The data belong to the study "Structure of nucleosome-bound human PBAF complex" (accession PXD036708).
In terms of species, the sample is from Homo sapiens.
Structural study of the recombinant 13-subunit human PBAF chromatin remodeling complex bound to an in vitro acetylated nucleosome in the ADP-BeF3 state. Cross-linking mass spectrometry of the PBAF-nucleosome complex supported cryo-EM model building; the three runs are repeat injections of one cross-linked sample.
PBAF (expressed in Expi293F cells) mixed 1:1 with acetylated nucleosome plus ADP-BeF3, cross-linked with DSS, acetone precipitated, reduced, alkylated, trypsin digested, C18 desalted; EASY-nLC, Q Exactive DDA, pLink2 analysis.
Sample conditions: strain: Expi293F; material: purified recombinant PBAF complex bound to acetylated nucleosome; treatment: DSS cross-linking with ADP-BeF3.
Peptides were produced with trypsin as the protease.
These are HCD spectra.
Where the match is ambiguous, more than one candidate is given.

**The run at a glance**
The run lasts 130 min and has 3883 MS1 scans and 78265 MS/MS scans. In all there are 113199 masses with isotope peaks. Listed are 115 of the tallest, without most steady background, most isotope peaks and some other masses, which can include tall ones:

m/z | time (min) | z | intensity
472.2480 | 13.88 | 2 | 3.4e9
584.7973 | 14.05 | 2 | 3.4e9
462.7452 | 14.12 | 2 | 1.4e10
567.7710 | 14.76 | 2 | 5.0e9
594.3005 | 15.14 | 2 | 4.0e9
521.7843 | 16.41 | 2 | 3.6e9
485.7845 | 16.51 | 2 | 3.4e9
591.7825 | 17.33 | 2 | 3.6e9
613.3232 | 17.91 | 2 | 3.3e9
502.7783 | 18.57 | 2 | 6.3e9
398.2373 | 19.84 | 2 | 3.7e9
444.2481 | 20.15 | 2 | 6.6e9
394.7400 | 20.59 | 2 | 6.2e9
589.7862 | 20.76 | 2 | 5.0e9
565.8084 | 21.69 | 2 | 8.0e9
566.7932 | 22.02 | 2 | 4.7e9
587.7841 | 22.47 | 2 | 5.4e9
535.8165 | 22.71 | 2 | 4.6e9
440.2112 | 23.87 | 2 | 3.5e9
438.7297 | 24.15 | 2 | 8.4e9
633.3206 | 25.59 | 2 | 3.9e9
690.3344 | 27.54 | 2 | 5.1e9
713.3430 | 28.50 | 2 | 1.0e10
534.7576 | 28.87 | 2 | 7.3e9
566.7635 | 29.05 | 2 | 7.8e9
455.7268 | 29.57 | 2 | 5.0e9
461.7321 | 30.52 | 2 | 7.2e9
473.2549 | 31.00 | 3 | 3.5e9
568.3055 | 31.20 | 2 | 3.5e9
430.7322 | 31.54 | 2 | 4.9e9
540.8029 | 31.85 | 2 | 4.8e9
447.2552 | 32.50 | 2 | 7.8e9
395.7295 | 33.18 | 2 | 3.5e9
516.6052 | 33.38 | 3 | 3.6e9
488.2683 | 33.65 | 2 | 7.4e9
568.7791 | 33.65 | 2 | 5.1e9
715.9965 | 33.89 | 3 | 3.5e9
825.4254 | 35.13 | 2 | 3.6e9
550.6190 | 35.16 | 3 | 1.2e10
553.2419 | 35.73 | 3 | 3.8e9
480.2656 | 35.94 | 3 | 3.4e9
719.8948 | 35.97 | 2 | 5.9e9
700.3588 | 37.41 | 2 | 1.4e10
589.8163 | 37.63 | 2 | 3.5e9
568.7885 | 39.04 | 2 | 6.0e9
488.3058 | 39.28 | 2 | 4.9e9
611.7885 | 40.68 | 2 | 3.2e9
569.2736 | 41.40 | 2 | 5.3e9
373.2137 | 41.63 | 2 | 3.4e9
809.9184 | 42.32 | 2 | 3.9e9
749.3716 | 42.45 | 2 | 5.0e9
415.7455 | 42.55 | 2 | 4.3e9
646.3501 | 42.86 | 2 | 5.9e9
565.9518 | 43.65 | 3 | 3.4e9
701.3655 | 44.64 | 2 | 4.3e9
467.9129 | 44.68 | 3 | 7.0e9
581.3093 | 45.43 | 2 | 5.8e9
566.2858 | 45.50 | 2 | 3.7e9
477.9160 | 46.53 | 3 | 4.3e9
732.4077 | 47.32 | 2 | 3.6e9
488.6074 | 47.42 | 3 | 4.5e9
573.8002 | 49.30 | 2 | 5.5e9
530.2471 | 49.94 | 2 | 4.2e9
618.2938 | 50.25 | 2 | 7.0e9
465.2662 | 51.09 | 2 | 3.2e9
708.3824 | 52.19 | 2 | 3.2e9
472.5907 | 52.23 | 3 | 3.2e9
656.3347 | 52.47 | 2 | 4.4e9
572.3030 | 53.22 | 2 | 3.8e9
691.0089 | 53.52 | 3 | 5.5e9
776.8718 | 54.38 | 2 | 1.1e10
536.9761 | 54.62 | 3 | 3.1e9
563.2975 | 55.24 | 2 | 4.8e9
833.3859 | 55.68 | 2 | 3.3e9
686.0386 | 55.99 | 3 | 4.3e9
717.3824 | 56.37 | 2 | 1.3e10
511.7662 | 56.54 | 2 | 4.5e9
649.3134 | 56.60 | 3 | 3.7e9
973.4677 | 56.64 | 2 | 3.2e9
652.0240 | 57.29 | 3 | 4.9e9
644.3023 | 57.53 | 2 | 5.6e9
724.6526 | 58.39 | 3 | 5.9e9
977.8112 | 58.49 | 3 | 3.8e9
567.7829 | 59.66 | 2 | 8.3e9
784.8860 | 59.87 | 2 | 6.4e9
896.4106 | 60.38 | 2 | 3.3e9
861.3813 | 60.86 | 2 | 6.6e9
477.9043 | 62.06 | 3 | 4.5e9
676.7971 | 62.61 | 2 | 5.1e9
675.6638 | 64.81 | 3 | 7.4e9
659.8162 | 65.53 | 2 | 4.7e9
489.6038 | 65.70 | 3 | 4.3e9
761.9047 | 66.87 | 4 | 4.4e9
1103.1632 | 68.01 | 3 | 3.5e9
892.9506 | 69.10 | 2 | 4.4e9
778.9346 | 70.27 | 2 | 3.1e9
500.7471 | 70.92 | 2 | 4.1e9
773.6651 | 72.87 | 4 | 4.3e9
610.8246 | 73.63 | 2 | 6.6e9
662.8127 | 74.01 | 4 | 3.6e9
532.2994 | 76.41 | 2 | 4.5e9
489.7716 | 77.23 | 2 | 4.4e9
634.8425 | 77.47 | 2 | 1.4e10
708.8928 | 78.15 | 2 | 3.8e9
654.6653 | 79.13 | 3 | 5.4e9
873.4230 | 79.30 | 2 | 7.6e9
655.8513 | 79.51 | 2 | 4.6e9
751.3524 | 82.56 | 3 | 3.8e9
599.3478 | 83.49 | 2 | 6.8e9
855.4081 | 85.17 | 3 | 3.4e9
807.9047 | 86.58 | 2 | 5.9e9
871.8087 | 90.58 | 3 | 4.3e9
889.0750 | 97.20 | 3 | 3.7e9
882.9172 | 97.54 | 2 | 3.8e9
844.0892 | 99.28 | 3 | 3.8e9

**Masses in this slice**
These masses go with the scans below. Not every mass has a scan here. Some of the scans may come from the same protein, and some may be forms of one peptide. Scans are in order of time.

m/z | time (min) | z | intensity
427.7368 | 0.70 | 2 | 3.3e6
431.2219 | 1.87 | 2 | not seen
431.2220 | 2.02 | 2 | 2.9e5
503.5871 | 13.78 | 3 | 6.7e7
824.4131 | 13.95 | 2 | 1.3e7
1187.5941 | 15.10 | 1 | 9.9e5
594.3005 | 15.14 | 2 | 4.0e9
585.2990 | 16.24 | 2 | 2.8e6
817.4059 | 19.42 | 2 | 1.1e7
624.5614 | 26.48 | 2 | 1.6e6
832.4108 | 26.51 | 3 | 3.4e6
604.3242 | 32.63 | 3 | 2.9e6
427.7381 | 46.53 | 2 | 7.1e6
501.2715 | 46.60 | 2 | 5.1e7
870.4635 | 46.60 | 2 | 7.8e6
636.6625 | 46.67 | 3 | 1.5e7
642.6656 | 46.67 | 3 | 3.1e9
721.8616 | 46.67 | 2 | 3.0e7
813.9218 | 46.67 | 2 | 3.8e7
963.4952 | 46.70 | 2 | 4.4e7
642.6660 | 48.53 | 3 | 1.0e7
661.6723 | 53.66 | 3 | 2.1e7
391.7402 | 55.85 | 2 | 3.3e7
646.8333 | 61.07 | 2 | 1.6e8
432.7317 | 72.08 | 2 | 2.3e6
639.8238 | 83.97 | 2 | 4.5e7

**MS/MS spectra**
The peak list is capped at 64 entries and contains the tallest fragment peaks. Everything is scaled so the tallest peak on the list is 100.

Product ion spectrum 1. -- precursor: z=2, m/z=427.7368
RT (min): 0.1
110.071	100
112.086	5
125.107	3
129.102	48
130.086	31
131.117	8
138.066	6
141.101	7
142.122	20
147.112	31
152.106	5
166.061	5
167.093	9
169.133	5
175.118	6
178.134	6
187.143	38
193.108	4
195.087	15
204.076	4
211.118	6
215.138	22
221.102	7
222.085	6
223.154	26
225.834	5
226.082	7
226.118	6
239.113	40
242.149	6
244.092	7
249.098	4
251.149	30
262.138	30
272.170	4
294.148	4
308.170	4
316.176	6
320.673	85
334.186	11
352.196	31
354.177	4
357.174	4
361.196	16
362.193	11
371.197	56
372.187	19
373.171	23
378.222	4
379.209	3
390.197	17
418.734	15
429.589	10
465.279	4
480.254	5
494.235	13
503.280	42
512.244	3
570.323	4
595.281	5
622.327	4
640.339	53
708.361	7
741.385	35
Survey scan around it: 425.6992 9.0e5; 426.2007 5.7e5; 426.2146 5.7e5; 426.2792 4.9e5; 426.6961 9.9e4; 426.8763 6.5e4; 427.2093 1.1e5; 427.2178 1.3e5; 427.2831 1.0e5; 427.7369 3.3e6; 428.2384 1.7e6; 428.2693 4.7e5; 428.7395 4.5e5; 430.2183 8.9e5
Peak annotations: imm H (110.071), y5++ (320.673), y6++ (371.197), y5+ (640.339), y1-H2O+ (129.102), y4+ (503.280), int TH (239.113), a2+ (187.143), y6+ (741.385), y1+ (147.112), y1-NH3+ (130.086), b3+ (352.196), y2+ (262.138), int HL (251.149), int HL-CO (223.154), y3-NH3+ (373.171), b2+ (215.138), y3-H2O+ (372.187), y3+ (390.197), parent-H2O++ (418.734), int HLQD (494.235), b3-H2O+ (334.186), y6-H2O++ (362.193), int TH-H2O (221.102), b6+ (708.361), int QD (244.092), int LQ (242.149), int TH-CO (211.118), int THLQ (480.254), b4+ (465.279), int LQD (357.174), y5-H2O+ (622.327), int HLQ (379.209)
Rank 1: ITHLQDK
Confidence: very strong, 99%
Source protein: AT-rich interactive domain-containing protein 2 (ARID2, Q68CP9)

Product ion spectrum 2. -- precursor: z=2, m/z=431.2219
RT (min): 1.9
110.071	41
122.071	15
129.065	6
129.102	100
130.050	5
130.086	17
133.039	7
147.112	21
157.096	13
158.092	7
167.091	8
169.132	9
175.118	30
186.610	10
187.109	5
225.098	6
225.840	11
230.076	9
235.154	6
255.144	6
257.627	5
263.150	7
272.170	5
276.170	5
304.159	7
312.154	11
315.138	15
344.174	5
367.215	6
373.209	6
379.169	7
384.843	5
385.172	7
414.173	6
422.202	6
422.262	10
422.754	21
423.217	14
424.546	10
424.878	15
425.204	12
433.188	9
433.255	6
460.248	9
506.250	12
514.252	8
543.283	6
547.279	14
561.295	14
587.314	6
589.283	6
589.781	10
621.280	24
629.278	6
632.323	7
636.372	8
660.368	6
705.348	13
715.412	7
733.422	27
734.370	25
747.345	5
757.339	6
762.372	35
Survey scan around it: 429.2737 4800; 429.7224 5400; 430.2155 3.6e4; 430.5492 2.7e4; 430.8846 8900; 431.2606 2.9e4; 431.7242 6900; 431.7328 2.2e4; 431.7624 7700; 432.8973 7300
Peak annotations: a2+ (129.102), y8+ (762.372), y1+ (175.118), y5+ (547.279), b2+ (157.096), y7+ (705.348), y4+ (460.248), y1-NH3+ (158.092), y2-NH3+ (255.144), y7-H2O++ (344.174), y2+ (272.170)
Rank 1: VGGTSSTPR
Confidence: very strong, 99%
Source protein: AT-rich interactive domain-containing protein 2 (ARID2, Q68CP9)

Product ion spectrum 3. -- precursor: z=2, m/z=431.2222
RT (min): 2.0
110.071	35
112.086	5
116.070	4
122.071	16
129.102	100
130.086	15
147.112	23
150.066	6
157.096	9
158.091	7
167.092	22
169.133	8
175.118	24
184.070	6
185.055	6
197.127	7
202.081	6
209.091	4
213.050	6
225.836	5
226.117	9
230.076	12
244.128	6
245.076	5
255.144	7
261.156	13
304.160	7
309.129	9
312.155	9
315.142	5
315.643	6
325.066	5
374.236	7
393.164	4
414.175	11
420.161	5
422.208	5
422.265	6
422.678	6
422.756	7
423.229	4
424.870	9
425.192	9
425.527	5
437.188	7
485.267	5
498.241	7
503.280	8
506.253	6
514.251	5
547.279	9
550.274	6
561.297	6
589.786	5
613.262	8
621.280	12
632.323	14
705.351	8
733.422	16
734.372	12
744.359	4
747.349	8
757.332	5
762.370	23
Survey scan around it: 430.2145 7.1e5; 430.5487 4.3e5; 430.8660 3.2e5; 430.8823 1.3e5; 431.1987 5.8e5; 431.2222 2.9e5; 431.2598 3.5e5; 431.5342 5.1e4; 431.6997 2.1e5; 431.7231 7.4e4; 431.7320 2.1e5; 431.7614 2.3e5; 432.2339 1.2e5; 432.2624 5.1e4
The same precursor as scan 2 and at about the same time. Recurring here: that scan's b2+, y1+, y5+, y7+ and y8+.
Peak annotations: a2+ (129.102), y1+ (175.118), y8+ (762.370), b2+ (157.096), y5+ (547.279), y7+ (705.351), y2-NH3+ (255.144), y1-NH3+ (158.091), imm R-NH3 (112.086), y8-H2O+ (744.359)
Rank 1: VGGTSSTPR
Confidence: very strong, 98%
Source protein: AT-rich interactive domain-containing protein 2 (ARID2, Q68CP9)

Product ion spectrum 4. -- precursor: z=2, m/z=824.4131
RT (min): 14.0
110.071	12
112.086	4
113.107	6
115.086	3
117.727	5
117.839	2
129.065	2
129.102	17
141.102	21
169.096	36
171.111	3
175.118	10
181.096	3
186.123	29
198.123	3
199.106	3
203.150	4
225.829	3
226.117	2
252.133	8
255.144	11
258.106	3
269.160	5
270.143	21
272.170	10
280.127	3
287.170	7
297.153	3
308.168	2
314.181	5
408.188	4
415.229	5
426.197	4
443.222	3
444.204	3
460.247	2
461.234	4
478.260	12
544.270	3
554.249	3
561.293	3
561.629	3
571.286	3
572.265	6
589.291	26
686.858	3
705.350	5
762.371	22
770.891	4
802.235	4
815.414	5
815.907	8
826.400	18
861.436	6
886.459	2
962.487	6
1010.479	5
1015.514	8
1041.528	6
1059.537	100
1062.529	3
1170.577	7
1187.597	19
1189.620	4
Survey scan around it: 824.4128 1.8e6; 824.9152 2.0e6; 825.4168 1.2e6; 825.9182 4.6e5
Relative to scan 3, the neutral mass is about 786.38 Da heavier. Shared peaks include that scan's y1+, y7+ and y8+.
Peak annotations: y11+ (1059.537), b5+ (589.291), y8+ (762.371), y12+ (1187.597), y2-NH3+ (255.144), y2+ (272.170), y1+ (175.118), parent-NH3++ (815.907), b12-H2O+ (1170.577), int TK[Carbamidomethyl] (287.170), b5-NH3+ (572.265), y9+ (861.436), y10+ (962.487), y11-H2O+ (1041.528), parent-H2O++ (815.414), int K[Carbamidomethyl]Q (314.181), int TK[Carbamidomethyl]Q (415.229), int TK[Carbamidomethyl]-H2O (269.160), y7+ (705.350), b4+ (461.234), imm R-NH3 (112.086), int QP-CO (198.123), b4-NH3+ (444.204), int PT-H2O (181.096), int PT (199.106), b3-H2O+ (258.106), y13++ (686.858), b5-H2O+ (571.286), int PT-CO (171.111), b4-H2O+ (443.222), a5+ (561.293), b8+ (886.459), y4+ (460.247), int QP (226.117)
Rank 1: SSTK[Carbamidomethyl]QPTVGGTSSTPR
Confidence: strong, 85%
Source protein: AT-rich interactive domain-containing protein 2 (ARID2, Q68CP9)

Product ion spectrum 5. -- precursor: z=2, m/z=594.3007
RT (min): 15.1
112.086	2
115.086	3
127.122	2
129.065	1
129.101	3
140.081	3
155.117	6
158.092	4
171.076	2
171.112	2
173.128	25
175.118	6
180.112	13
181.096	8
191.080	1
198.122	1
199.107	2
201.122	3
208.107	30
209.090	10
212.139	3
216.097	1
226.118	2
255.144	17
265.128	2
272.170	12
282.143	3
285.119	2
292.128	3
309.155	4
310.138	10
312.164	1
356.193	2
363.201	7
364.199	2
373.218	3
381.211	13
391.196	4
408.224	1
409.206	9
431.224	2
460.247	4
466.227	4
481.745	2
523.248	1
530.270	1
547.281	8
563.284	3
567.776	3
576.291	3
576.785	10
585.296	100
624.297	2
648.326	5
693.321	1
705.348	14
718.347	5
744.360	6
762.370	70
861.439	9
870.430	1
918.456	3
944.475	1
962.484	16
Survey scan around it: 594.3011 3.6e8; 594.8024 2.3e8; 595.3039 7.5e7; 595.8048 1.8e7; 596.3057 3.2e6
Against scan 3, the neutral mass is about 326.16 Da heavier. Shared peaks include that scan's y1+, y5+, y7+ and y8+.
Peak annotations: parent-H2O++ (585.296), y8+ (762.370), b2-H2O+ (208.107), int TV-CO (173.128), y2-NH3+ (255.144), y10+ (962.484), y7+ (705.348), y2+ (272.170), b2-NH3+ (209.090), b3-NH3+ (310.138), y9+ (861.439), b4-NH3+ (409.206), int PT-H2O (181.096), y5+ (547.281), y1+ (175.118), y8-H2O+ (744.360), y6+ (648.326), y4+ (460.247), b5-NH3+ (466.227), y1-NH3+ (158.092), b3-H2O+ (309.155), y3+ (373.218), int TV (201.122), y10++ (481.745), int PT-CO (171.112), b2+ (226.118), imm R-NH3 (112.086), b7-NH3+ (624.297), int PT (199.107), y9++ (431.224), y3-NH3+ (356.193), b6-NH3+ (523.248), b4-H2O+ (408.224), y11++ (530.270), a2+ (198.122), y10-H2O+ (944.475), int GGT (216.097)
Rank 1: QPTVGGTSSTPR
Confidence: very strong, 99%
Source protein: AT-rich interactive domain-containing protein 2 (ARID2, Q68CP9)

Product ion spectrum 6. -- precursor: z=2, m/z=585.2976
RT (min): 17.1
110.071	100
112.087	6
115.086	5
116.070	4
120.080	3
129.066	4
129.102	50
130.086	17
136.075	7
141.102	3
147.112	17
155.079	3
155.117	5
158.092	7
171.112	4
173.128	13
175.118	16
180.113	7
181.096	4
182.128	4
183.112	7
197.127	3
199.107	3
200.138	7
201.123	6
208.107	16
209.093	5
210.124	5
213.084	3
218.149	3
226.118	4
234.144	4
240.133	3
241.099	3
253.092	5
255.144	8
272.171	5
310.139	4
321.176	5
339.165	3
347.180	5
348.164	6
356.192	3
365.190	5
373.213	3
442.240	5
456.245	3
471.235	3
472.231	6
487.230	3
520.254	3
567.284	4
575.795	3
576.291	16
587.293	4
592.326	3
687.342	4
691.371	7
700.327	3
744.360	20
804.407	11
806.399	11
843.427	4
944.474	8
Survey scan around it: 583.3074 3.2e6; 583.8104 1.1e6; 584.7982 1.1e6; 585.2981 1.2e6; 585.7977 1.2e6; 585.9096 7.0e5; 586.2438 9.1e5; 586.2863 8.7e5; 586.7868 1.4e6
Against scan 5, the neutral mass is about 18.01 Da lighter. Shared peaks include that scan's b2+, y1+ and y2+. Shifted by that mass: that scan's y4+ to 442.240, y7+ to 687.342, y8+ to 744.360, y9+ to 843.427, y10+ to 944.474.
Peak annotations: y8+ (744.360), y1+ (175.118), parent-H2O++ (576.291), b2-H2O+ (208.107), y10+ (944.474), y2-NH3+ (255.144), y1-NH3+ (158.092), imm R-NH3 (112.087), b2-NH3+ (209.093), y2+ (272.171), y4+ (442.240), b2+ (226.118), y7+ (687.342), b3-NH3+ (310.139), y9+ (843.427), y3-NH3+ (356.192)
Rank 1: QPTVGGTSS[Dehydrated]TPR
Confidence: moderate, 70%
Close rivals: QPTVGGT[Dehydrated]SSTPR - very weak, 5%; QPTVGGTS[Dehydrated]STPR - very weak, 5%; QPTVGGTSST[Dehydrated]PR - very weak, 5%
Source protein: AT-rich interactive domain-containing protein 2 (ARID2, Q68CP9)

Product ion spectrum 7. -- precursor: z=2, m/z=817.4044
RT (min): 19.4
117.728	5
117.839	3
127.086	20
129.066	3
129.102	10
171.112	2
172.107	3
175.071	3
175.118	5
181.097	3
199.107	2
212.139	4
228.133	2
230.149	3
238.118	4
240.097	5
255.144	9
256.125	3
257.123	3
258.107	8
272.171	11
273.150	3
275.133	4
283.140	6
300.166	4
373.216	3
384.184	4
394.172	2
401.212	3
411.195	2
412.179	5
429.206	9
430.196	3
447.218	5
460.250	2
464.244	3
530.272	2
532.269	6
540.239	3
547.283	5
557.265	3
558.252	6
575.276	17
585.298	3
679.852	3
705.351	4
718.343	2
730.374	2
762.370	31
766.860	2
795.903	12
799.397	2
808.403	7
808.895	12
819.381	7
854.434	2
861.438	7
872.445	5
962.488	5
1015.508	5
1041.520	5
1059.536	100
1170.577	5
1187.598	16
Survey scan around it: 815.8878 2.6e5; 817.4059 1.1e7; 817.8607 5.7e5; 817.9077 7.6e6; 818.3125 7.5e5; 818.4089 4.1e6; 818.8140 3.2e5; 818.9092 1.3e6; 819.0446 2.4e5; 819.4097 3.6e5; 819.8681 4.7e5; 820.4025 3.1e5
Against scan 4, the neutral mass is about 14.02 Da lighter. Shared peaks include scan 4's y2+, y4+, y7+, y8+, y9+, y10+, y11+ and y12+. Shifted by that mass, divided by the ion's charge: that scan's b4+ to 447.218, b5+ to 575.276, b8+ to 872.445, y13++ to 679.852.
Peak annotations: y11+ (1059.536), y8+ (762.370), b5+ (575.276), y12+ (1187.598), parent-NH3++ (808.895), y2+ (272.171), b4-H2O+ (429.206), y2-NH3+ (255.144), b3-H2O+ (258.107), parent-H2O++ (808.403), y9+ (861.438), b5-NH3+ (558.252), y10+ (962.488), y11-H2O+ (1041.520), y1+ (175.118), b8+ (872.445), b4+ (447.218), y12-NH3+ (1170.577), y5+ (547.283), y7+ (705.351), int K[Carbamyl]Q (300.166), b2+ (175.071), int TK[Carbamyl]Q (401.212), b4-NH3+ (430.196), int PT-H2O (181.097), b5-H2O+ (557.265), y13++ (679.852), y3+ (373.216), y12-H2O++ (585.298), int PT-CO (171.112), b8-H2O+ (854.434), y14++ (730.374), int PT (199.107), y4+ (460.250), y11++ (530.272)
Rank 1: SSTK[Carbamyl]QPTVGGTSSTPR
Confidence: strong, 90%
Source protein: AT-rich interactive domain-containing protein 2 (ARID2, Q68CP9)

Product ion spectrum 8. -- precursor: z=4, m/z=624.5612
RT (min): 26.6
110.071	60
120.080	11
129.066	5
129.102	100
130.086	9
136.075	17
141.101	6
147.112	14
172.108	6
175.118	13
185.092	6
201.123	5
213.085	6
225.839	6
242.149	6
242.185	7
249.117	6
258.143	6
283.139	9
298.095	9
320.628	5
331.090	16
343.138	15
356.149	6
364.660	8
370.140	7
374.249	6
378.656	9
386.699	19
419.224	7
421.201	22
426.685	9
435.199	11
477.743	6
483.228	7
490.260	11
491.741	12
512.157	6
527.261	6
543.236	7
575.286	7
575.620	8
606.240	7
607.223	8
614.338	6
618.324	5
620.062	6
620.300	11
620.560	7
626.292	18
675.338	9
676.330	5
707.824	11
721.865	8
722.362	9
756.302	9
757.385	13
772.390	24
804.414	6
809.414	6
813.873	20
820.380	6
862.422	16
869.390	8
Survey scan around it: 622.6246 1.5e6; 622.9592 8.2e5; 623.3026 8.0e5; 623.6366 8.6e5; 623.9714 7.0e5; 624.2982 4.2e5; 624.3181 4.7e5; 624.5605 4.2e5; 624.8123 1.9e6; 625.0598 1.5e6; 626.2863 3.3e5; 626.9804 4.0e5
Peak annotations: y1-H2O+ (129.102), imm H (110.071), y8+ (772.390), y8++ (386.699), b15++ (862.422), b5++ (343.138), y1+ (147.112), y15++ (757.385), b8++ (491.741), y5+ (490.260), parent-NH3++++ (620.300), b7++ (435.199), y1-NH3+ (130.086), y7+ (675.338), b6+ (756.302), b2+ (298.095), b6++ (378.656), b7-NH3++ (426.685), int PGQ (283.139), y14++ iso1 (722.362), b15+++ iso1 (575.620), y14++ (721.865), b7+ (869.390), y4+ (419.224), int LK (242.185), b6-NH3++ (370.140), b8-NH3++ (483.228), b15+++ (575.286), b9++ (527.261), y2-NH3+ (258.143), int LAG (242.149), parent-H2O++++ (620.062), int AG (129.066), y6+ (618.324)
Rank 1: HC[Carbamidomethyl]SK[Carbamidomethyl]DALLAGLKQDEPGQAGSQK
Confidence: weak, 50%
Close rivals: [Carbamidomethyl]-HC[Carbamidomethyl]SKDALLAGLKQDEPGQAGSQK - very weak, 10%; HC[Carbamidomethyl]SKD[Carbamidomethyl]ALLAGLKQDEPGQAGSQK - very weak, 10%
Source protein: AT-rich interactive domain-containing protein 2 (ARID2, Q68CP9), if the peptide is right

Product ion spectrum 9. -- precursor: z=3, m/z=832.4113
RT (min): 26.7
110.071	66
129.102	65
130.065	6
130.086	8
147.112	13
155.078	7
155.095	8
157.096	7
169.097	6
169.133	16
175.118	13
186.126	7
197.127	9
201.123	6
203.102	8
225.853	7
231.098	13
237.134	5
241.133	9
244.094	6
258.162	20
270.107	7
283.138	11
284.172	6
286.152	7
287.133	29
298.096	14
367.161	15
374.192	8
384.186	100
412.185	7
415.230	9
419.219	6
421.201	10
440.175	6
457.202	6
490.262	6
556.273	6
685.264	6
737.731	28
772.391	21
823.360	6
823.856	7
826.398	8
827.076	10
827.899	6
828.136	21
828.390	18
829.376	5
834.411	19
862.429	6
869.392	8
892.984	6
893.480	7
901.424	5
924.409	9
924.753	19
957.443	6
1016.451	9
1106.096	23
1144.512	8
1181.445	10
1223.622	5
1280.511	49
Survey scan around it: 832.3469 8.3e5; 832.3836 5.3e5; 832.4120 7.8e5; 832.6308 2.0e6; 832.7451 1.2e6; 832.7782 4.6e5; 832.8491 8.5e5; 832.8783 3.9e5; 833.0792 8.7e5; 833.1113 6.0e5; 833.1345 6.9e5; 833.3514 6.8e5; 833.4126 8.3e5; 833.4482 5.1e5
Peak annotations: imm H (110.071), y1-H2O+ (129.102), y8+ (772.391), b2+ (298.096), y1+ (147.112), int PGQ (283.138), y10+ (1016.451), parent-H2O+++ (826.398), b7+ (869.392), y1-NH3+ (130.086), y11+ (1144.512), a2+ (270.107), b5+ (685.264), b15++ (862.429), y5+ (490.262), y4+ (419.219), y9+ (901.424), b11+ (1223.622)
Rank 1: HC[Carbamidomethyl]SK[Carbamidomethyl]DALLAGLKQDEPGQAGSQK
Confidence: weak, 60%
Close rivals: HC[Carbamidomethyl]SKD[Carbamidomethyl]ALLAGLKQDEPGQAGSQK - very weak, 10%
Source protein: AT-rich interactive domain-containing protein 2 (ARID2, Q68CP9), if the peptide is right

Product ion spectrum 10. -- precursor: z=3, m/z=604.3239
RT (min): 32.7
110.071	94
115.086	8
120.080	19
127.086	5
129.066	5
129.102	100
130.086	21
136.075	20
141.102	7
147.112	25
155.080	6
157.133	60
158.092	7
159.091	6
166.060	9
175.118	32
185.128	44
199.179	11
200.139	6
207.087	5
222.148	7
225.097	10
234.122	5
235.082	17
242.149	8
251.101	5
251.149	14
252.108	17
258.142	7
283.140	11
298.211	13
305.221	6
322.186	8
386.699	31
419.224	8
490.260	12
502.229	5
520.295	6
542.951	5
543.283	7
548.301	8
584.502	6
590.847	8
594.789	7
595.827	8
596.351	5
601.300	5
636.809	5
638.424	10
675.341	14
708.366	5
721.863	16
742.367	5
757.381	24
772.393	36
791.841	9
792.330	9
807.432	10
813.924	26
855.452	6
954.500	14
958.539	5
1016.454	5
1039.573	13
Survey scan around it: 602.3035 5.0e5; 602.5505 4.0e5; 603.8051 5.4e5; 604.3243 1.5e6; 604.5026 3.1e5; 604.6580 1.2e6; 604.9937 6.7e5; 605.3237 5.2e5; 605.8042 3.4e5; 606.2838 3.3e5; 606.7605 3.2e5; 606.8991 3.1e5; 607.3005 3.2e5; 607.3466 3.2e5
Peak annotations: y1-H2O+ (129.102), a2+ (157.133), b2+ (185.128), y8+ (772.393), y8++ (386.699), y16++ (813.924), y1+ (147.112), y15++ (757.381), y1-NH3+ (130.086), y14++ (721.863), y7+ (675.341), b10+ (1039.573), b3+ (298.211), y5+ (490.260), int PGQ (283.140), y4+ (419.224), int LAG (242.149), y16+++ iso1 (543.283), y2-NH3+ (258.142), b10++ (520.295), y12++ (636.809), y16+++ (542.951), y10+ (1016.454)
Rank 1: ALLAGLKQDEPGQAGSQK
Confidence: very strong, 99%
Source protein: AT-rich interactive domain-containing protein 2 (ARID2, Q68CP9)

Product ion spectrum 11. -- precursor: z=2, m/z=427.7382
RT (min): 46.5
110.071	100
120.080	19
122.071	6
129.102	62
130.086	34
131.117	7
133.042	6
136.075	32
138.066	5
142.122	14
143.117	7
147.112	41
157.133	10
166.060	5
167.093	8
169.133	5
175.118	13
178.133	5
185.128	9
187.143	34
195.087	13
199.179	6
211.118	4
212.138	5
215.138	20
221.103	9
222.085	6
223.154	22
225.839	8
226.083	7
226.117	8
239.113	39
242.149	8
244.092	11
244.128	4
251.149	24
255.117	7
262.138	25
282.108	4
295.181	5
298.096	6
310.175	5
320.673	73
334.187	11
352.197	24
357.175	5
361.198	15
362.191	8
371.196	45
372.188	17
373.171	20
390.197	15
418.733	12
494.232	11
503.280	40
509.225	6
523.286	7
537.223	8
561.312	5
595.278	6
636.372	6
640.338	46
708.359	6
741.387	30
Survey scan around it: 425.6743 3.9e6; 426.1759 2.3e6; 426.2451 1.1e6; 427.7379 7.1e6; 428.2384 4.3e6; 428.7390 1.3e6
The same precursor as scan 1, but 46 min later. Recurring here: scan 1's y1+, y2+, y3+, y4+, y5+, y5++, y6+ and y6++.
Peak annotations: imm H (110.071), y5++ (320.673), y1-H2O+ (129.102), y5+ (640.338), y6++ (371.196), y1+ (147.112), y4+ (503.280), int TH (239.113), y1-NH3+ (130.086), a2+ (187.143), y6+ (741.387), y2+ (262.138), b3+ (352.197), int HL (251.149), int HL-CO (223.154), y3-NH3+ (373.171), b2+ (215.138), y3-H2O+ (372.188), y3+ (390.197), parent-H2O++ (418.733), int HLQD (494.232), int QD (244.092), b3-H2O+ (334.187), int TH-H2O (221.103), y6-H2O++ (362.191), int LQ (242.149), b6+ (708.359), int LQD (357.175), y2-H2O+ (244.128), int TH-CO (211.118)
Rank 1: ITHLQDK
Confidence: very strong, 99%
Source protein: AT-rich interactive domain-containing protein 2 (ARID2, Q68CP9)

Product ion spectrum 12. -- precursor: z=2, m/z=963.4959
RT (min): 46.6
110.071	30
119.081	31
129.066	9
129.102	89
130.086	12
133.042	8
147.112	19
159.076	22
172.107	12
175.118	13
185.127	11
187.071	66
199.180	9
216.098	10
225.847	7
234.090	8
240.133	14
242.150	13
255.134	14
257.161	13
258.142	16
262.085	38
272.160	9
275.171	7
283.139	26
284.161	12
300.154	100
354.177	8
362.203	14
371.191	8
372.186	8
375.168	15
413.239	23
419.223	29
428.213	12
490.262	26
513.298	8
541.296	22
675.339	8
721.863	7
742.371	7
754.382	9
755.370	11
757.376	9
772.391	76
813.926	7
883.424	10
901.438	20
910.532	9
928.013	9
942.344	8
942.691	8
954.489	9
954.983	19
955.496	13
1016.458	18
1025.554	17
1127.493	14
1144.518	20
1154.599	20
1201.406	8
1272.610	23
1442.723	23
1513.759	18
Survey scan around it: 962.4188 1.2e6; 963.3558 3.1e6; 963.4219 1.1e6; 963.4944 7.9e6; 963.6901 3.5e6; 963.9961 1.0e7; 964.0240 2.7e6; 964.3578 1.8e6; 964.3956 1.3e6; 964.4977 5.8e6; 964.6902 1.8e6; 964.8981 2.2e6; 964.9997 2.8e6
Relative to scan 10, this peptide measures about 115.03 Da heavier. The peaks in common include that scan's y4+, y5+, y7+, y8+, y10+, y14++, y15++ and y16++. Moved by the same mass: that scan's b2+ to 300.154 (b3+ here), b3+ to 413.239 (b4+ here), b10+ to 1154.599 (b11+ here).
Peak annotations: b3+ (300.154), y1-H2O+ (129.102), y8+ (772.391), b2+ (187.071), y4+ (419.223), y5+ (490.262), int PGQ (283.139), y12+ (1272.610), b4+ (413.239), y14+ (1442.723), a2+ (159.076), b6+ (541.296), y11+ (1144.518), y9+ (901.438), b11+ (1154.599), parent-NH3++ (954.983), y1+ (147.112), y15+ (1513.759), y10+ (1016.458), b10+ (1025.554), y2-NH3+ (258.142), y11-NH3+ (1127.493), y3+ (362.203), int LAG (242.150), y2-H2O+ (257.161), y1-NH3+ (130.086), int AL (185.127), y8-NH3+ (755.370), int SQ (216.098), y9-H2O+ (883.424), b15++ (754.382), int AG (129.066), a3+ (272.160), b9+ (910.532), parent-H2O++ (954.489), y15++ (757.376), int PGQA (354.177), a6+ (513.298), int KQD (372.186), y7+ (675.339), y2+ (275.171), y14++ (721.863), y16++ (813.926)
Rank 1: DALLAGLKQDEPGQAGSQK
Confidence: very strong, 99%
Source protein: AT-rich interactive domain-containing protein 2 (ARID2, Q68CP9)

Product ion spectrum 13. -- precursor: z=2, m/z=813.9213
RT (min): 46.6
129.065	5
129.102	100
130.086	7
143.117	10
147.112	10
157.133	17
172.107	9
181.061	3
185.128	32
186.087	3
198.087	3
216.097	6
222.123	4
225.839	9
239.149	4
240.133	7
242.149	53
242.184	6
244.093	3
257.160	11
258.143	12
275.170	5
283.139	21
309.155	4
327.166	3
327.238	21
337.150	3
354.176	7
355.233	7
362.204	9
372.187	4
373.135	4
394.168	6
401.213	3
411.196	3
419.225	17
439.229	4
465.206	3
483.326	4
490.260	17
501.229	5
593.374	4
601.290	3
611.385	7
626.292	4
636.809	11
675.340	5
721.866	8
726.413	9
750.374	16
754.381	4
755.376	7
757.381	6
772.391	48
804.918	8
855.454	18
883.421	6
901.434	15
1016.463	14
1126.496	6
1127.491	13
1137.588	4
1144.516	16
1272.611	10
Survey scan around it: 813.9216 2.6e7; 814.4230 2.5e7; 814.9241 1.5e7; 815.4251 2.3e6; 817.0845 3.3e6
Relative to scan 10, the neutral mass is about 184.12 Da lighter. Shared peaks include scan 10's y4+, y5+, y7+, y8+, y10+, y12++, y14++ and y15++. Shifted by that mass: scan 10's b10+ to 855.454 (b8+ here).
Peak annotations: y1-H2O+ (129.102), b3+ (242.149), y8+ (772.391), b2+ (185.128), a4+ (327.238), int PGQ (283.139), b8+ (855.454), y5+ (490.260), y4+ (419.225), a2+ (157.133), y11+ (1144.516), y9+ (901.434), y10+ (1016.463), y11-NH3+ (1127.491), y2-NH3+ (258.143), y12++ (636.809), y2-H2O+ (257.160), y1+ (147.112), y12+ (1272.611), b7+ (726.413), y3+ (362.204), parent-H2O++ (804.918), y14++ (721.866), y1-NH3+ (130.086), b6+ (611.385), b4+ (355.233), int PGQA (354.176), y9-H2O+ (883.421), int LK (242.184), int SQ (216.097), y15++ (757.381), y7+ (675.340), y2+ (275.170), int AG (129.065), int KQDE (501.229), b6-H2O+ (593.374), b11+ (1137.588), int KQD (372.187), int QDE (373.135), b5+ (483.326), y8-H2O+ (754.381), int SQ-H2O (198.087), int GQ (186.087), y6-NH3+ (601.290), int PGQAG (411.196), y4-H2O+ (401.213), int QD (244.093)
Rank 1: LAGLKQDEPGQAGSQK
Confidence: very strong, 99%
Source protein: AT-rich interactive domain-containing protein 2 (ARID2, Q68CP9)

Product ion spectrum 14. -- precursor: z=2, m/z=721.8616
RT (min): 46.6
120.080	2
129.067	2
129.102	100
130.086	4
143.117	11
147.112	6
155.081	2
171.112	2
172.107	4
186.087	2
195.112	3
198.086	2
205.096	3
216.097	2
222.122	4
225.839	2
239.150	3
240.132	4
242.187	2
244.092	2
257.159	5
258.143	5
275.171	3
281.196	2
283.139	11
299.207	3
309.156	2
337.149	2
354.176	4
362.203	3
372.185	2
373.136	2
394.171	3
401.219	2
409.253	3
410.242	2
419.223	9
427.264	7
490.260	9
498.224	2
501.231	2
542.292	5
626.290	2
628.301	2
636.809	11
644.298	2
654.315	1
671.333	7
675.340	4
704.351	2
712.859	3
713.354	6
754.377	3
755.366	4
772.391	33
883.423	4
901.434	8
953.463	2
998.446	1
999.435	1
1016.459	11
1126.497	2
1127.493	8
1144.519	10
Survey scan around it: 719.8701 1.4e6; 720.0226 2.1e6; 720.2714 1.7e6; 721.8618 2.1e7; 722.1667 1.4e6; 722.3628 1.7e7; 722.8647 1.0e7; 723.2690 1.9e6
Relative to scan 13, the neutral mass is about 184.12 Da lighter. The two peak together, so the shorter may have broken off the longer in the ion source. Recurring here: scan 13's y4+, y5+, y7+, y8+, y9+, y10+, y11+ and y12++. Moved by the same mass: scan 13's b4+ to 171.112 (b2+ here), b5+ to 299.207 (b3+ here), b6+ to 427.264 (b4+ here), b7+ to 542.292 (b5+ here), b8+ to 671.333 (b6+ here).
Peak annotations: y1-H2O+ (129.102), y8+ (772.391), y10+ (1016.459), y12++ (636.809), int PGQ (283.139), a2+ (143.117), y11+ (1144.519), y5+ (490.260), y4+ (419.223), y9+ (901.434), y11-NH3+ (1127.493), b6+ (671.333), b4+ (427.264), parent-NH3++ (713.354), y1+ (147.112), b5+ (542.292), y2-NH3+ (258.143), y2-H2O+ (257.159), y1-NH3+ (130.086), y9-H2O+ (883.423), y7+ (675.340), y8-NH3+ (755.366), int PGQA (354.176), y3+ (362.203), parent-H2O++ (712.859), b4-H2O+ (409.253), y2+ (275.171), y8-H2O+ (754.377), b3+ (299.207), int KQD (372.185), y11-H2O+ (1126.497), int SQ (216.097), int KQDE (501.231), int GQ (186.087), int AG (129.067), int PG (155.081), int QDE (373.136), int QD (244.092), b9+ (953.463), b4-NH3+ (410.242), int LK (242.187), b2+ (171.112), int SQ-H2O (198.086), b3-H2O+ (281.196), y12-NH3++ (628.301), y10-NH3+ (999.435), y10-H2O+ (998.446)
Rank 1: GLKQDEPGQAGSQK
Confidence: very strong, 99%
Source protein: AT-rich interactive domain-containing protein 2 (ARID2, Q68CP9)

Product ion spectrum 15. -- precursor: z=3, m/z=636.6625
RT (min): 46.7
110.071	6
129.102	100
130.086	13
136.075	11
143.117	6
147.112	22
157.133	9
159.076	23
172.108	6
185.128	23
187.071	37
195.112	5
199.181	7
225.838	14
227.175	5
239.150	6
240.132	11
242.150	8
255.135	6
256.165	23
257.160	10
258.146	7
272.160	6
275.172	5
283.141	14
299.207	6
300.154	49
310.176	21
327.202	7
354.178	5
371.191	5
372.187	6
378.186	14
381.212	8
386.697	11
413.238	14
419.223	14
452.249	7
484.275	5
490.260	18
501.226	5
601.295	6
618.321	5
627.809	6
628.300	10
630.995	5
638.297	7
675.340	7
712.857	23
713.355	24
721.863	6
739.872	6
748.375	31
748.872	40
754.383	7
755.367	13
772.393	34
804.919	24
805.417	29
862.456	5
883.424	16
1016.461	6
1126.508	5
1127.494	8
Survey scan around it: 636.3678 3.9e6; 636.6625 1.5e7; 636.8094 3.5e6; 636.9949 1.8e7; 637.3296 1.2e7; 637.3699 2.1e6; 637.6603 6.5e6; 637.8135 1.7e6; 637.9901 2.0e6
Peak annotations: y1-H2O+ (129.102), b3+ (300.154), y15++ iso1 (748.872), b2+ (187.071), y8+ (772.393), y15++ (748.375), y16++ iso1 (805.417), y16++ (804.919), y14++ iso1 (713.355), int AL (185.128), y14++ (712.857), a2+ (159.076), y1+ (147.112), y5+ (490.260), y9-H2O+ (883.424), b4+ (413.238), y4+ (419.223), y8-NH3++ (378.186), int PGQ (283.141), y1-NH3+ (130.086), y8-NH3+ (755.367), y8++ (386.697), y2-H2O+ (257.160), int AL-CO (157.133), int LAG (242.150), y7+ (675.340), y8-H2O+ (754.383), y2-NH3+ (258.146), int LL-CO (199.181), y6-NH3+ (601.295), y12++ (627.809), a3+ (272.160), int GLK (299.207), int LL (227.175), y6+ (618.321), b5+ (484.275), y11+ (1126.508), int KQD[Dehydrated] (354.178), y2+ (275.172)
Rank 1: DALLAGLKQD[Dehydrated]EPGQAGSQK
Confidence: weak, 40%
Close rivals: DALLAGLKQDE[Dehydrated]PGQAGSQK - very weak, 35%
Source protein: AT-rich interactive domain-containing protein 2 (ARID2, Q68CP9), if the peptide is right

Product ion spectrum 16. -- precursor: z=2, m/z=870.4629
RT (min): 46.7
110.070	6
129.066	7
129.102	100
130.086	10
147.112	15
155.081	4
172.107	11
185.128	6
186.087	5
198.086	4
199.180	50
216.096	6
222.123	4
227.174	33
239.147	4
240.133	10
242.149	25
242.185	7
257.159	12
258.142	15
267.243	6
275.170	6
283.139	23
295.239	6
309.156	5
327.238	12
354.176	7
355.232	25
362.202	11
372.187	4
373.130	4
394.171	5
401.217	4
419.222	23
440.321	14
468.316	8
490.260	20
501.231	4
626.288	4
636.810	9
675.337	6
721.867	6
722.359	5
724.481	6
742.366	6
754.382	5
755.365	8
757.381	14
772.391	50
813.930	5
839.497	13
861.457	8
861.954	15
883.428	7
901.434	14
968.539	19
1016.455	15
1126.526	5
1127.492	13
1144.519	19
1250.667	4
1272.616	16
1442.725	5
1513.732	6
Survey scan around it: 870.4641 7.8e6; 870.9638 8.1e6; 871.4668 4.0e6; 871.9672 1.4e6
Relative to scan 10, this peptide measures about 71.04 Da lighter. The peaks in common include that scan's y5+, y7+, y8+, y10+, y12++, y14++, y15++ and y16++. Shifted by that mass: scan 10's b3+ to 227.174 (b2+ here), b10+ to 968.539 (b9+ here).
Peak annotations: y1-H2O+ (129.102), a2+ (199.180), y8+ (772.391), b2+ (227.174), b4+ (355.232), int LAG (242.149), y4+ (419.222), int PGQ (283.139), y5+ (490.260), y11+ (1144.519), b9+ (968.539), y12+ (1272.616), y2-NH3+ (258.142), y10+ (1016.455), parent-NH3++ (861.954), y1+ (147.112), y9+ (901.434), a5+ (440.321), y15++ (757.381), b8+ (839.497), y11-NH3+ (1127.492), a4+ (327.238), y2-H2O+ (257.159), y3+ (362.202), y1-NH3+ (130.086), y12++ (636.810), parent-H2O++ (861.457), b5+ (468.316), y8-NH3+ (755.365), int AG (129.066), int LK (242.185), int PGQA (354.176), y9-H2O+ (883.428), int SQ (216.096), y14++ (721.867), y2+ (275.170), y7+ (675.337), int LA (185.128), y14+ (1442.725), y16++ (813.930), int GQ (186.087), y8-H2O+ (754.382), int PG (155.081), int SQ-H2O (198.086), int KQD (372.187), int KQDE (501.231), y4-H2O+ (401.217), b12+ (1250.667)
Rank 1: LLAGLKQDEPGQAGSQK
Confidence: very strong, 99%
Source protein: AT-rich interactive domain-containing protein 2 (ARID2, Q68CP9)

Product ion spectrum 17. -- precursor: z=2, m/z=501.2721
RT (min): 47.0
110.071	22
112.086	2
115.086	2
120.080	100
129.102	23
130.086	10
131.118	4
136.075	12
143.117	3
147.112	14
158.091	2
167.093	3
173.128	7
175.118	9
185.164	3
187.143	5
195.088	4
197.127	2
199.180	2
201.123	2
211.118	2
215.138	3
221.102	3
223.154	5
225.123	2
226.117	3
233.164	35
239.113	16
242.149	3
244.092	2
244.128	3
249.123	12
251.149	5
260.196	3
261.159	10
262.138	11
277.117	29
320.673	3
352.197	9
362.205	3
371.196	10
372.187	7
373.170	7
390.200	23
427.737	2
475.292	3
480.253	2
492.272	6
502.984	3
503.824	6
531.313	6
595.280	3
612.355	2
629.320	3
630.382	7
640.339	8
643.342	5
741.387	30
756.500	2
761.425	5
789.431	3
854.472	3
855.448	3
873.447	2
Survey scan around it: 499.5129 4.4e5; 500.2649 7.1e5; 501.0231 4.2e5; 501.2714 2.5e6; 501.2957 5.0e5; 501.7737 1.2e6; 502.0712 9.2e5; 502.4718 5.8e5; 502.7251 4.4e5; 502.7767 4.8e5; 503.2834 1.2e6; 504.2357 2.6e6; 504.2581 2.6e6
Relative to scan 11, the neutral mass is about 147.07 Da heavier. Shared peaks include that scan's y1+, y2+, y3+, y5+, y5++, y6+ and y6++. Moved by the same mass: that scan's b2+ to 362.205 (b3+ here).
Peak annotations: imm F (120.080), a2+ (233.164), y6+ (741.387), y3+ (390.200), y1-H2O+ (129.102), imm H (110.071), int TH (239.113), y1+ (147.112), y2+ (262.138), y1-NH3+ (130.086), y6++ (371.196), b2+ (261.159), int ITH (352.197), y5+ (640.339), y3-H2O+ (372.187), y3-NH3+ (373.170), parent-H2O++ (492.272), int HL (251.149), int HL-CO (223.154), int IT-CO (187.143), int IT (215.138), y5++ (320.673), int LQ (242.149), y2-H2O+ (244.128), b3+ (362.205), int TH-H2O (221.102), y7+ (854.472), int QD (244.092), y7++ (427.737), int THLQ (480.253), int TH-CO (211.118), int IT-H2O (197.127), b5+ (612.355)
Rank 1: FITHLQDK
Confidence: very strong, 99%
Source protein: AT-rich interactive domain-containing protein 2 (ARID2, Q68CP9)

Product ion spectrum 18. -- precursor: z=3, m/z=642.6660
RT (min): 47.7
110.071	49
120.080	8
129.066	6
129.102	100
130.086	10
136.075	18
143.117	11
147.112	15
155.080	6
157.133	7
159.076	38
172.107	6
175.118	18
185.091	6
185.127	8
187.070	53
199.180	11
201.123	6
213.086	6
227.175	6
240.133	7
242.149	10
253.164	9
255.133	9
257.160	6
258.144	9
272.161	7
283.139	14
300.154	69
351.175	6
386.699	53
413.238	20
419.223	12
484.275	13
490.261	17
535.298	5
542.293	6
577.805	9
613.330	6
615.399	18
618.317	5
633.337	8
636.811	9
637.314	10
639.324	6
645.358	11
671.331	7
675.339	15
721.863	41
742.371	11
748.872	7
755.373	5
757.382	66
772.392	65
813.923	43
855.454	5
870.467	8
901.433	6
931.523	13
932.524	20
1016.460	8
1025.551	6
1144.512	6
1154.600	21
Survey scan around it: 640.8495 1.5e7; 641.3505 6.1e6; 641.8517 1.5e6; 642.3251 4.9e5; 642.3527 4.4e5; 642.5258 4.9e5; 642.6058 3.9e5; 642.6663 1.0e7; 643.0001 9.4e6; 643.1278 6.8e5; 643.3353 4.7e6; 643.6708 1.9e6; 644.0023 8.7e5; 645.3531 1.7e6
The same neutral mass as scan 12, at another charge. The peaks in common include that scan's y7+, y8+, y9+, y10+, y11+, y14++, y15++ and y16++.
Peak annotations: y1-H2O+ (129.102), b3+ (300.154), y15++ (757.382), y8+ (772.392), b2+ (187.070), y8++ (386.699), y16++ (813.923), y14++ (721.863), a2+ (159.076), b11+ (1154.600), b4+ (413.238), y5+ (490.261), y1+ (147.112), y7+ (675.339), int PGQ (283.139), b5+ (484.275), y4+ (419.223), int LL-CO (199.180), y1-NH3+ (130.086), int LAG (242.149), y12++ iso1 (637.314), y12++ (636.811), b11++ (577.805), y2-NH3+ (258.144), int AL (185.127), y17++ (870.467), y10+ (1016.460), a3+ (272.161), int AL-CO (157.133), y15-NH3++ (748.872), b10+ (1025.551), int PG (155.080), int AG (129.066), int LL (227.175), y11+ (1144.512), y2-H2O+ (257.160), y9+ (901.433), y6+ (618.317)
Rank 1: DALLAGLKQDEPGQAGSQK
Confidence: very strong, 99%
Source protein: AT-rich interactive domain-containing protein 2 (ARID2, Q68CP9)

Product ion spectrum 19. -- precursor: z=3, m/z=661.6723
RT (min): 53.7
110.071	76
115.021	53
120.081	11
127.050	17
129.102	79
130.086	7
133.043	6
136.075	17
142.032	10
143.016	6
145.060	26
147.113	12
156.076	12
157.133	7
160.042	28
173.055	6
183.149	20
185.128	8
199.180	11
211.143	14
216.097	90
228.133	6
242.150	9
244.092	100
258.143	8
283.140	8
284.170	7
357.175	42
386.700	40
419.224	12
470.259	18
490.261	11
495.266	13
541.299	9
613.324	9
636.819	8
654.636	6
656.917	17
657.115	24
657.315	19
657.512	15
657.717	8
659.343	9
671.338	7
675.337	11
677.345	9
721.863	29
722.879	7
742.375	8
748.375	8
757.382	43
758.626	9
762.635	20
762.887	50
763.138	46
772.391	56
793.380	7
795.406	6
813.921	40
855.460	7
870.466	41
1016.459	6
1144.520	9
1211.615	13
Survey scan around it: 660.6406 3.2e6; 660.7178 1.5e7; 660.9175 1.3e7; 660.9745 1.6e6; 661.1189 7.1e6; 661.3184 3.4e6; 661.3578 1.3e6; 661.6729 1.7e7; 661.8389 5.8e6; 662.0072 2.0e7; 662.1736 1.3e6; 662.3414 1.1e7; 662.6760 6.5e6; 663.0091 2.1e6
Relative to scan 12, the neutral mass is about 57.02 Da heavier. The peaks in common include scan 12's y5+, y7+, y8+, y10+, y11+, y14++, y15++ and y16++. Moved by the same mass: scan 12's b2+ to 244.092, b3+ to 357.175, b4+ to 470.259, b11+ to 1211.615.
Peak annotations: b2+ (244.092), a2+ (216.097), y1-H2O+ (129.102), y8+ (772.391), y15++ (757.382), b3+ (357.175), y17++ (870.466), y8++ (386.700), y16++ (813.921), y14++ (721.863), a1+ (145.060), b4+ (470.259), b11+ (1211.615), y1+ (147.113), y4+ (419.224), y7+ (675.337), y5+ (490.261), y11+ (1144.520), int LAG (242.150), b5+ (541.299), int PGQ (283.140), y2-NH3+ (258.143), int AL (185.128), y15-H2O++ (748.375), y1-NH3+ (130.086), int AL-CO (157.133), b1+ (173.055), y10+ (1016.459)
Rank 1: [Carbamidomethyl]-DALLAGLKQDEPGQAGSQK
Confidence: moderate, 80%
Close rivals: D[Carbamidomethyl]ALLAGLKQDEPGQAGSQK - very weak, 5%
Source protein: AT-rich interactive domain-containing protein 2 (ARID2, Q68CP9)

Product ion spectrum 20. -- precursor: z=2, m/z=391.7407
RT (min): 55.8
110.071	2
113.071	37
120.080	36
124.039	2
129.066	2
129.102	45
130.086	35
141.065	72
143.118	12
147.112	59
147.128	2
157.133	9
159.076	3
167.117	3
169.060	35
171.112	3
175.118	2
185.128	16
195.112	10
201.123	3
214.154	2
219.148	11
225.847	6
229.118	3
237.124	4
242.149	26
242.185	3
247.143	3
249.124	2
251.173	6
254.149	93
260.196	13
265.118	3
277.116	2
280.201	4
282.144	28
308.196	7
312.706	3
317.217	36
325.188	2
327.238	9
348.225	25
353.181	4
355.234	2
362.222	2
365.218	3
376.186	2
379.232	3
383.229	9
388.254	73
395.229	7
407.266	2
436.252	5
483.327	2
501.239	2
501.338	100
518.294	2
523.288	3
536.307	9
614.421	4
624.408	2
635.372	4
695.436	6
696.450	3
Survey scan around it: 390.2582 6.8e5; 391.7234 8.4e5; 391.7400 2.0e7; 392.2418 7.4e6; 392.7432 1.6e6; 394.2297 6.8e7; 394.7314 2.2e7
Peak annotations: y5+ (501.338), a3+ (254.149), y4+ (388.254), a2+ (141.065), y1+ (147.112), y1-H2O+ (129.102), y3+ (317.217), y1-NH3+ (130.086), b2+ (169.060), b3+ (282.144), int LAG (242.149), int AL (185.128), y2+ (260.196), int GL-CO (143.118), int AL-CO (157.133), parent-NH3++ (383.229), b4+ (395.229), y5++ (251.173), y6+ (614.421), b6+ (523.288), y2-H2O+ (242.185), int GL (171.112), int LLAG (355.234), int AG (129.066)
Rank 1: D[Dehydrated]ALLAGLK
Confidence: strong, 90%
Source protein: AT-rich interactive domain-containing protein 2 (ARID2, Q68CP9)

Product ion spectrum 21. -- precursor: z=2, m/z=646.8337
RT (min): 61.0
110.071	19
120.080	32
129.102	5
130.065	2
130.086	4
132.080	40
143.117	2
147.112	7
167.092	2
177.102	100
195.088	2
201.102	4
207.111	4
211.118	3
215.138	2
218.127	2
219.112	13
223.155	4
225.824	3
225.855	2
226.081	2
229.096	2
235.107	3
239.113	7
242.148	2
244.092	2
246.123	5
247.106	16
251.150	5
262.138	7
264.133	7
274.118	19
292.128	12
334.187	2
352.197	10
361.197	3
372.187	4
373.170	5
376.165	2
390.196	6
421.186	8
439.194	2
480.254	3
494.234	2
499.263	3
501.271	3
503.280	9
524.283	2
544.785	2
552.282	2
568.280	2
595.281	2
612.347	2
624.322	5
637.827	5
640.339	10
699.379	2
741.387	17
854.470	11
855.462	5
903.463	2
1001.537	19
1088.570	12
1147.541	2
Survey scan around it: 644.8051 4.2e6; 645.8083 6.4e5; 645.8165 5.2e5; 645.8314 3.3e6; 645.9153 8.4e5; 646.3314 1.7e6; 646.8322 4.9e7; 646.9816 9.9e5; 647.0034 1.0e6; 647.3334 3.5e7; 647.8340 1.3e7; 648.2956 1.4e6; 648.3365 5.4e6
Relative to scan 17, this peptide measures about 291.12 Da heavier. Recurring here: scan 17's y1+, y2+, y3+, y5+, y6+ and y7+. Shifted by that mass: that scan's b2+ to 552.282 (b4+ here), b5+ to 903.463 (b7+ here).
Peak annotations: a1+ (177.102), imm F (120.080), imm H (110.071), b2-H2O+ (274.118), y8+ (1001.537), y6+ (741.387), y9+ (1088.570), b2+ (292.128), y7+ (854.470), y5+ (640.339), int ITH (352.197), y4+ (503.280), b3-H2O+ (421.186), a2+ (264.133), int TH (239.113), y2+ (262.138), y1+ (147.112), y3+ (390.196), y1-H2O+ (129.102), parent-H2O++ (637.827), int HL (251.150), y3-NH3+ (373.170), y3-H2O+ (372.187), y1-NH3+ (130.086), int HL-CO (223.155), int SF-CO (207.111), int SF (235.107), int TH-CO (211.118), int FITH (499.263), int THLQ (480.254), y8++ (501.271), b3+ (439.194), int ITH-H2O (334.187), y9++ (544.785), b4+ (552.282), int IT (215.138), a4+ (524.283), int QD (244.092), int LQ (242.148), b7+ (903.463), int HLQD (494.234)
Rank 1: [Carbamidomethyl]-FSFITHLQDK
Confidence: moderate, 80%
Source protein: AT-rich interactive domain-containing protein 2 (ARID2, Q68CP9), if the peptide is right

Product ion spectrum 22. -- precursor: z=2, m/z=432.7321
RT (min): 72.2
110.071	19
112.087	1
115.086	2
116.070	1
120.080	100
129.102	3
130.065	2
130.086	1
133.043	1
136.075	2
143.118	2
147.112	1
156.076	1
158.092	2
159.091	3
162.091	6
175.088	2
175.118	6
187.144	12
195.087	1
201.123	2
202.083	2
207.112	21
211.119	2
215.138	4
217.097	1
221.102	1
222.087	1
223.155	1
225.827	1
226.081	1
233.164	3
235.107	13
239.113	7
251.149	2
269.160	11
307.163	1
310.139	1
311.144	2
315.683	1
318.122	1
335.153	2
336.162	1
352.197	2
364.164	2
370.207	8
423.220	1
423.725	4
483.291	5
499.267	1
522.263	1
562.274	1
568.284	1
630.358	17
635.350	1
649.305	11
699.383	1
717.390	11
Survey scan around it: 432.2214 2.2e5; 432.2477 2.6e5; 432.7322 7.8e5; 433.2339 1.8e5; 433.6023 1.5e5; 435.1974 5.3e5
Peak annotations: imm F (120.080), a2+ (207.112), imm H (110.071), y5+ (630.358), b2+ (235.107), int IT-CO (187.144), y2+ (269.160), y6+ (717.390), y3+ (370.207), int TH (239.113), y4+ (483.291), parent-H2O++ (423.725), int IT (215.138), y2-H2O+ (251.149), b3-H2O+ (364.164), y3-H2O+ (352.197), int TH-CO (211.119), y5++ (315.683), b2-H2O+ (217.097), int FITH (499.267), int TH-H2O (221.102), y6-H2O+ (699.383)
Rank 1: FSFITHL
Confidence: very strong, 99%
Source protein: AT-rich interactive domain-containing protein 2 (ARID2, Q68CP9)

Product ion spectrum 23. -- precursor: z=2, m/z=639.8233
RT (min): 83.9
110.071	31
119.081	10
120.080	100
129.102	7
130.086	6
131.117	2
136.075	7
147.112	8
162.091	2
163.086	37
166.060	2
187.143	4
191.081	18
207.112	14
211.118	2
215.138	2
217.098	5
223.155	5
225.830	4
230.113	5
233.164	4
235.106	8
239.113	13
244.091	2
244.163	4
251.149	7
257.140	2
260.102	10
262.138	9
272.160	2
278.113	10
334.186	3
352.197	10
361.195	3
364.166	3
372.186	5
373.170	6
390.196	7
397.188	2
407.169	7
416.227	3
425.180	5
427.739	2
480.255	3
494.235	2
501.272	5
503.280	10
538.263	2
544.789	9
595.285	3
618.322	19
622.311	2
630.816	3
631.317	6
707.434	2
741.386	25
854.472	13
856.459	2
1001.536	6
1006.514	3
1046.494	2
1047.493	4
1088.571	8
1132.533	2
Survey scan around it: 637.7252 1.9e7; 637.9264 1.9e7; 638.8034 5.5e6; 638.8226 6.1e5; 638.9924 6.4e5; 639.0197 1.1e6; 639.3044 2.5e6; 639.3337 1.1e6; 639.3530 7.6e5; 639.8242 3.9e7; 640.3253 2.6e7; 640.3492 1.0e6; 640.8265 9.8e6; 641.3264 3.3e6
Against scan 17, the neutral mass is about 277.10 Da heavier. Recurring here: scan 17's y1+, y2+, y3+, y6+, y7+ and y7++. Moved by the same mass: scan 17's b2+ to 538.263 (b4+ here).
Peak annotations: imm F (120.080), a1+ (163.086), imm H (110.071), y6+ (741.386), b1+ (191.081), int SF-CO (207.112), int TH (239.113), y7+ (854.472), int ITH (352.197), b2+ (278.113), y4+ (503.280), b2-H2O+ (260.102), y2+ (262.138), y9++ (544.789), y9+ (1088.571), int SF (235.106), y1+ (147.112), y3+ (390.196), int HL (251.149), b3-H2O+ (407.169), y1-H2O+ (129.102), y3-NH3+ (373.170), y1-NH3+ (130.086), parent-NH3++ (631.317), y8+ (1001.536), b3+ (425.180), int SF-H2O (217.098), int HL-CO (223.155), y8++ (501.272), y3-H2O+ (372.186), int IT-CO (187.143), parent-H2O++ (630.816), int ITH-H2O (334.186), int THLQ (480.255), int IT (215.138), b4+ (538.263), int QD (244.091), b9+ (1132.533), int HLQD (494.235), int TH-CO (211.118), a3+ (397.188), y7++ (427.739)
Rank 1: [Carbamyl]-FSFITHLQDK
Confidence: strong, 85%
Source protein: AT-rich interactive domain-containing protein 2 (ARID2, Q68CP9)

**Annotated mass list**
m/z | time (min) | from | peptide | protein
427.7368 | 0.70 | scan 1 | ITHLQDK | ARID2
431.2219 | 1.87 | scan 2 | VGGTSSTPR | ARID2
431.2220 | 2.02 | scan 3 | VGGTSSTPR | ARID2
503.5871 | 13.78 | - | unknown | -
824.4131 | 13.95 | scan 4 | SSTK[Carbamidomethyl]QPTVGGTSSTPR | ARID2
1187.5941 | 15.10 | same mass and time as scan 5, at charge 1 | QPTVGGTSSTPR | ARID2
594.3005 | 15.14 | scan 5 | QPTVGGTSSTPR | ARID2
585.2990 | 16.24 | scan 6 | QPTVGGTSS[Dehydrated]TPR (site uncertain) | ARID2
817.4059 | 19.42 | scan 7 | SSTK[Carbamyl]QPTVGGTSSTPR | ARID2
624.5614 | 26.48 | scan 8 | HC[Carbamidomethyl]SK[Carbamidomethyl]DALLAGLKQDEPGQAGSQK (only a guess) | ARID2, if the peptide is right
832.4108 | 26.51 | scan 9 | HC[Carbamidomethyl]SK[Carbamidomethyl]DALLAGLKQDEPGQAGSQK (uncertain) | ARID2, if the peptide is right
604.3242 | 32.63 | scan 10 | ALLAGLKQDEPGQAGSQK | ARID2
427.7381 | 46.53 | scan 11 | ITHLQDK | ARID2
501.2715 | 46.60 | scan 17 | FITHLQDK | ARID2
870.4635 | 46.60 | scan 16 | LLAGLKQDEPGQAGSQK | ARID2
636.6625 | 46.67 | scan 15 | DALLAGLKQD[Dehydrated]EPGQAGSQK (only a guess) | ARID2, if the peptide is right
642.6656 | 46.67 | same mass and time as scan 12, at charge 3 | DALLAGLKQDEPGQAGSQK | ARID2
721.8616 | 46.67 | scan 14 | GLKQDEPGQAGSQK | ARID2
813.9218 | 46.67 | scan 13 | LAGLKQDEPGQAGSQK | ARID2
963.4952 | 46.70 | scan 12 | DALLAGLKQDEPGQAGSQK | ARID2
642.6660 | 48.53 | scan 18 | DALLAGLKQDEPGQAGSQK | ARID2
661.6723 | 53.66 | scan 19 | [Carbamidomethyl]-DALLAGLKQDEPGQAGSQK (site uncertain) | ARID2
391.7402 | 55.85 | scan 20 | D[Dehydrated]ALLAGLK | ARID2
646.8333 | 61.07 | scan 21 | [Carbamidomethyl]-FSFITHLQDK (uncertain) | ARID2, if the peptide is right
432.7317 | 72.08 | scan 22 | FSFITHL | ARID2
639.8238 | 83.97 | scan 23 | [Carbamyl]-FSFITHLQDK | ARID2

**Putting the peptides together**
- Scans 1, 2, 3, 4, 5, 6, 7, 10, 11, 12, 13, 14, 16, 17, 18, 19, 20, 22 and 23: 13 peptides of AT-rich interactive domain-containing protein 2 (ARID2, Q68CP9). These scans cover residues 1680-1689 and 1694-1728 of its 1835 residues. Scans 8, 9, 15 and 21 may belong here too.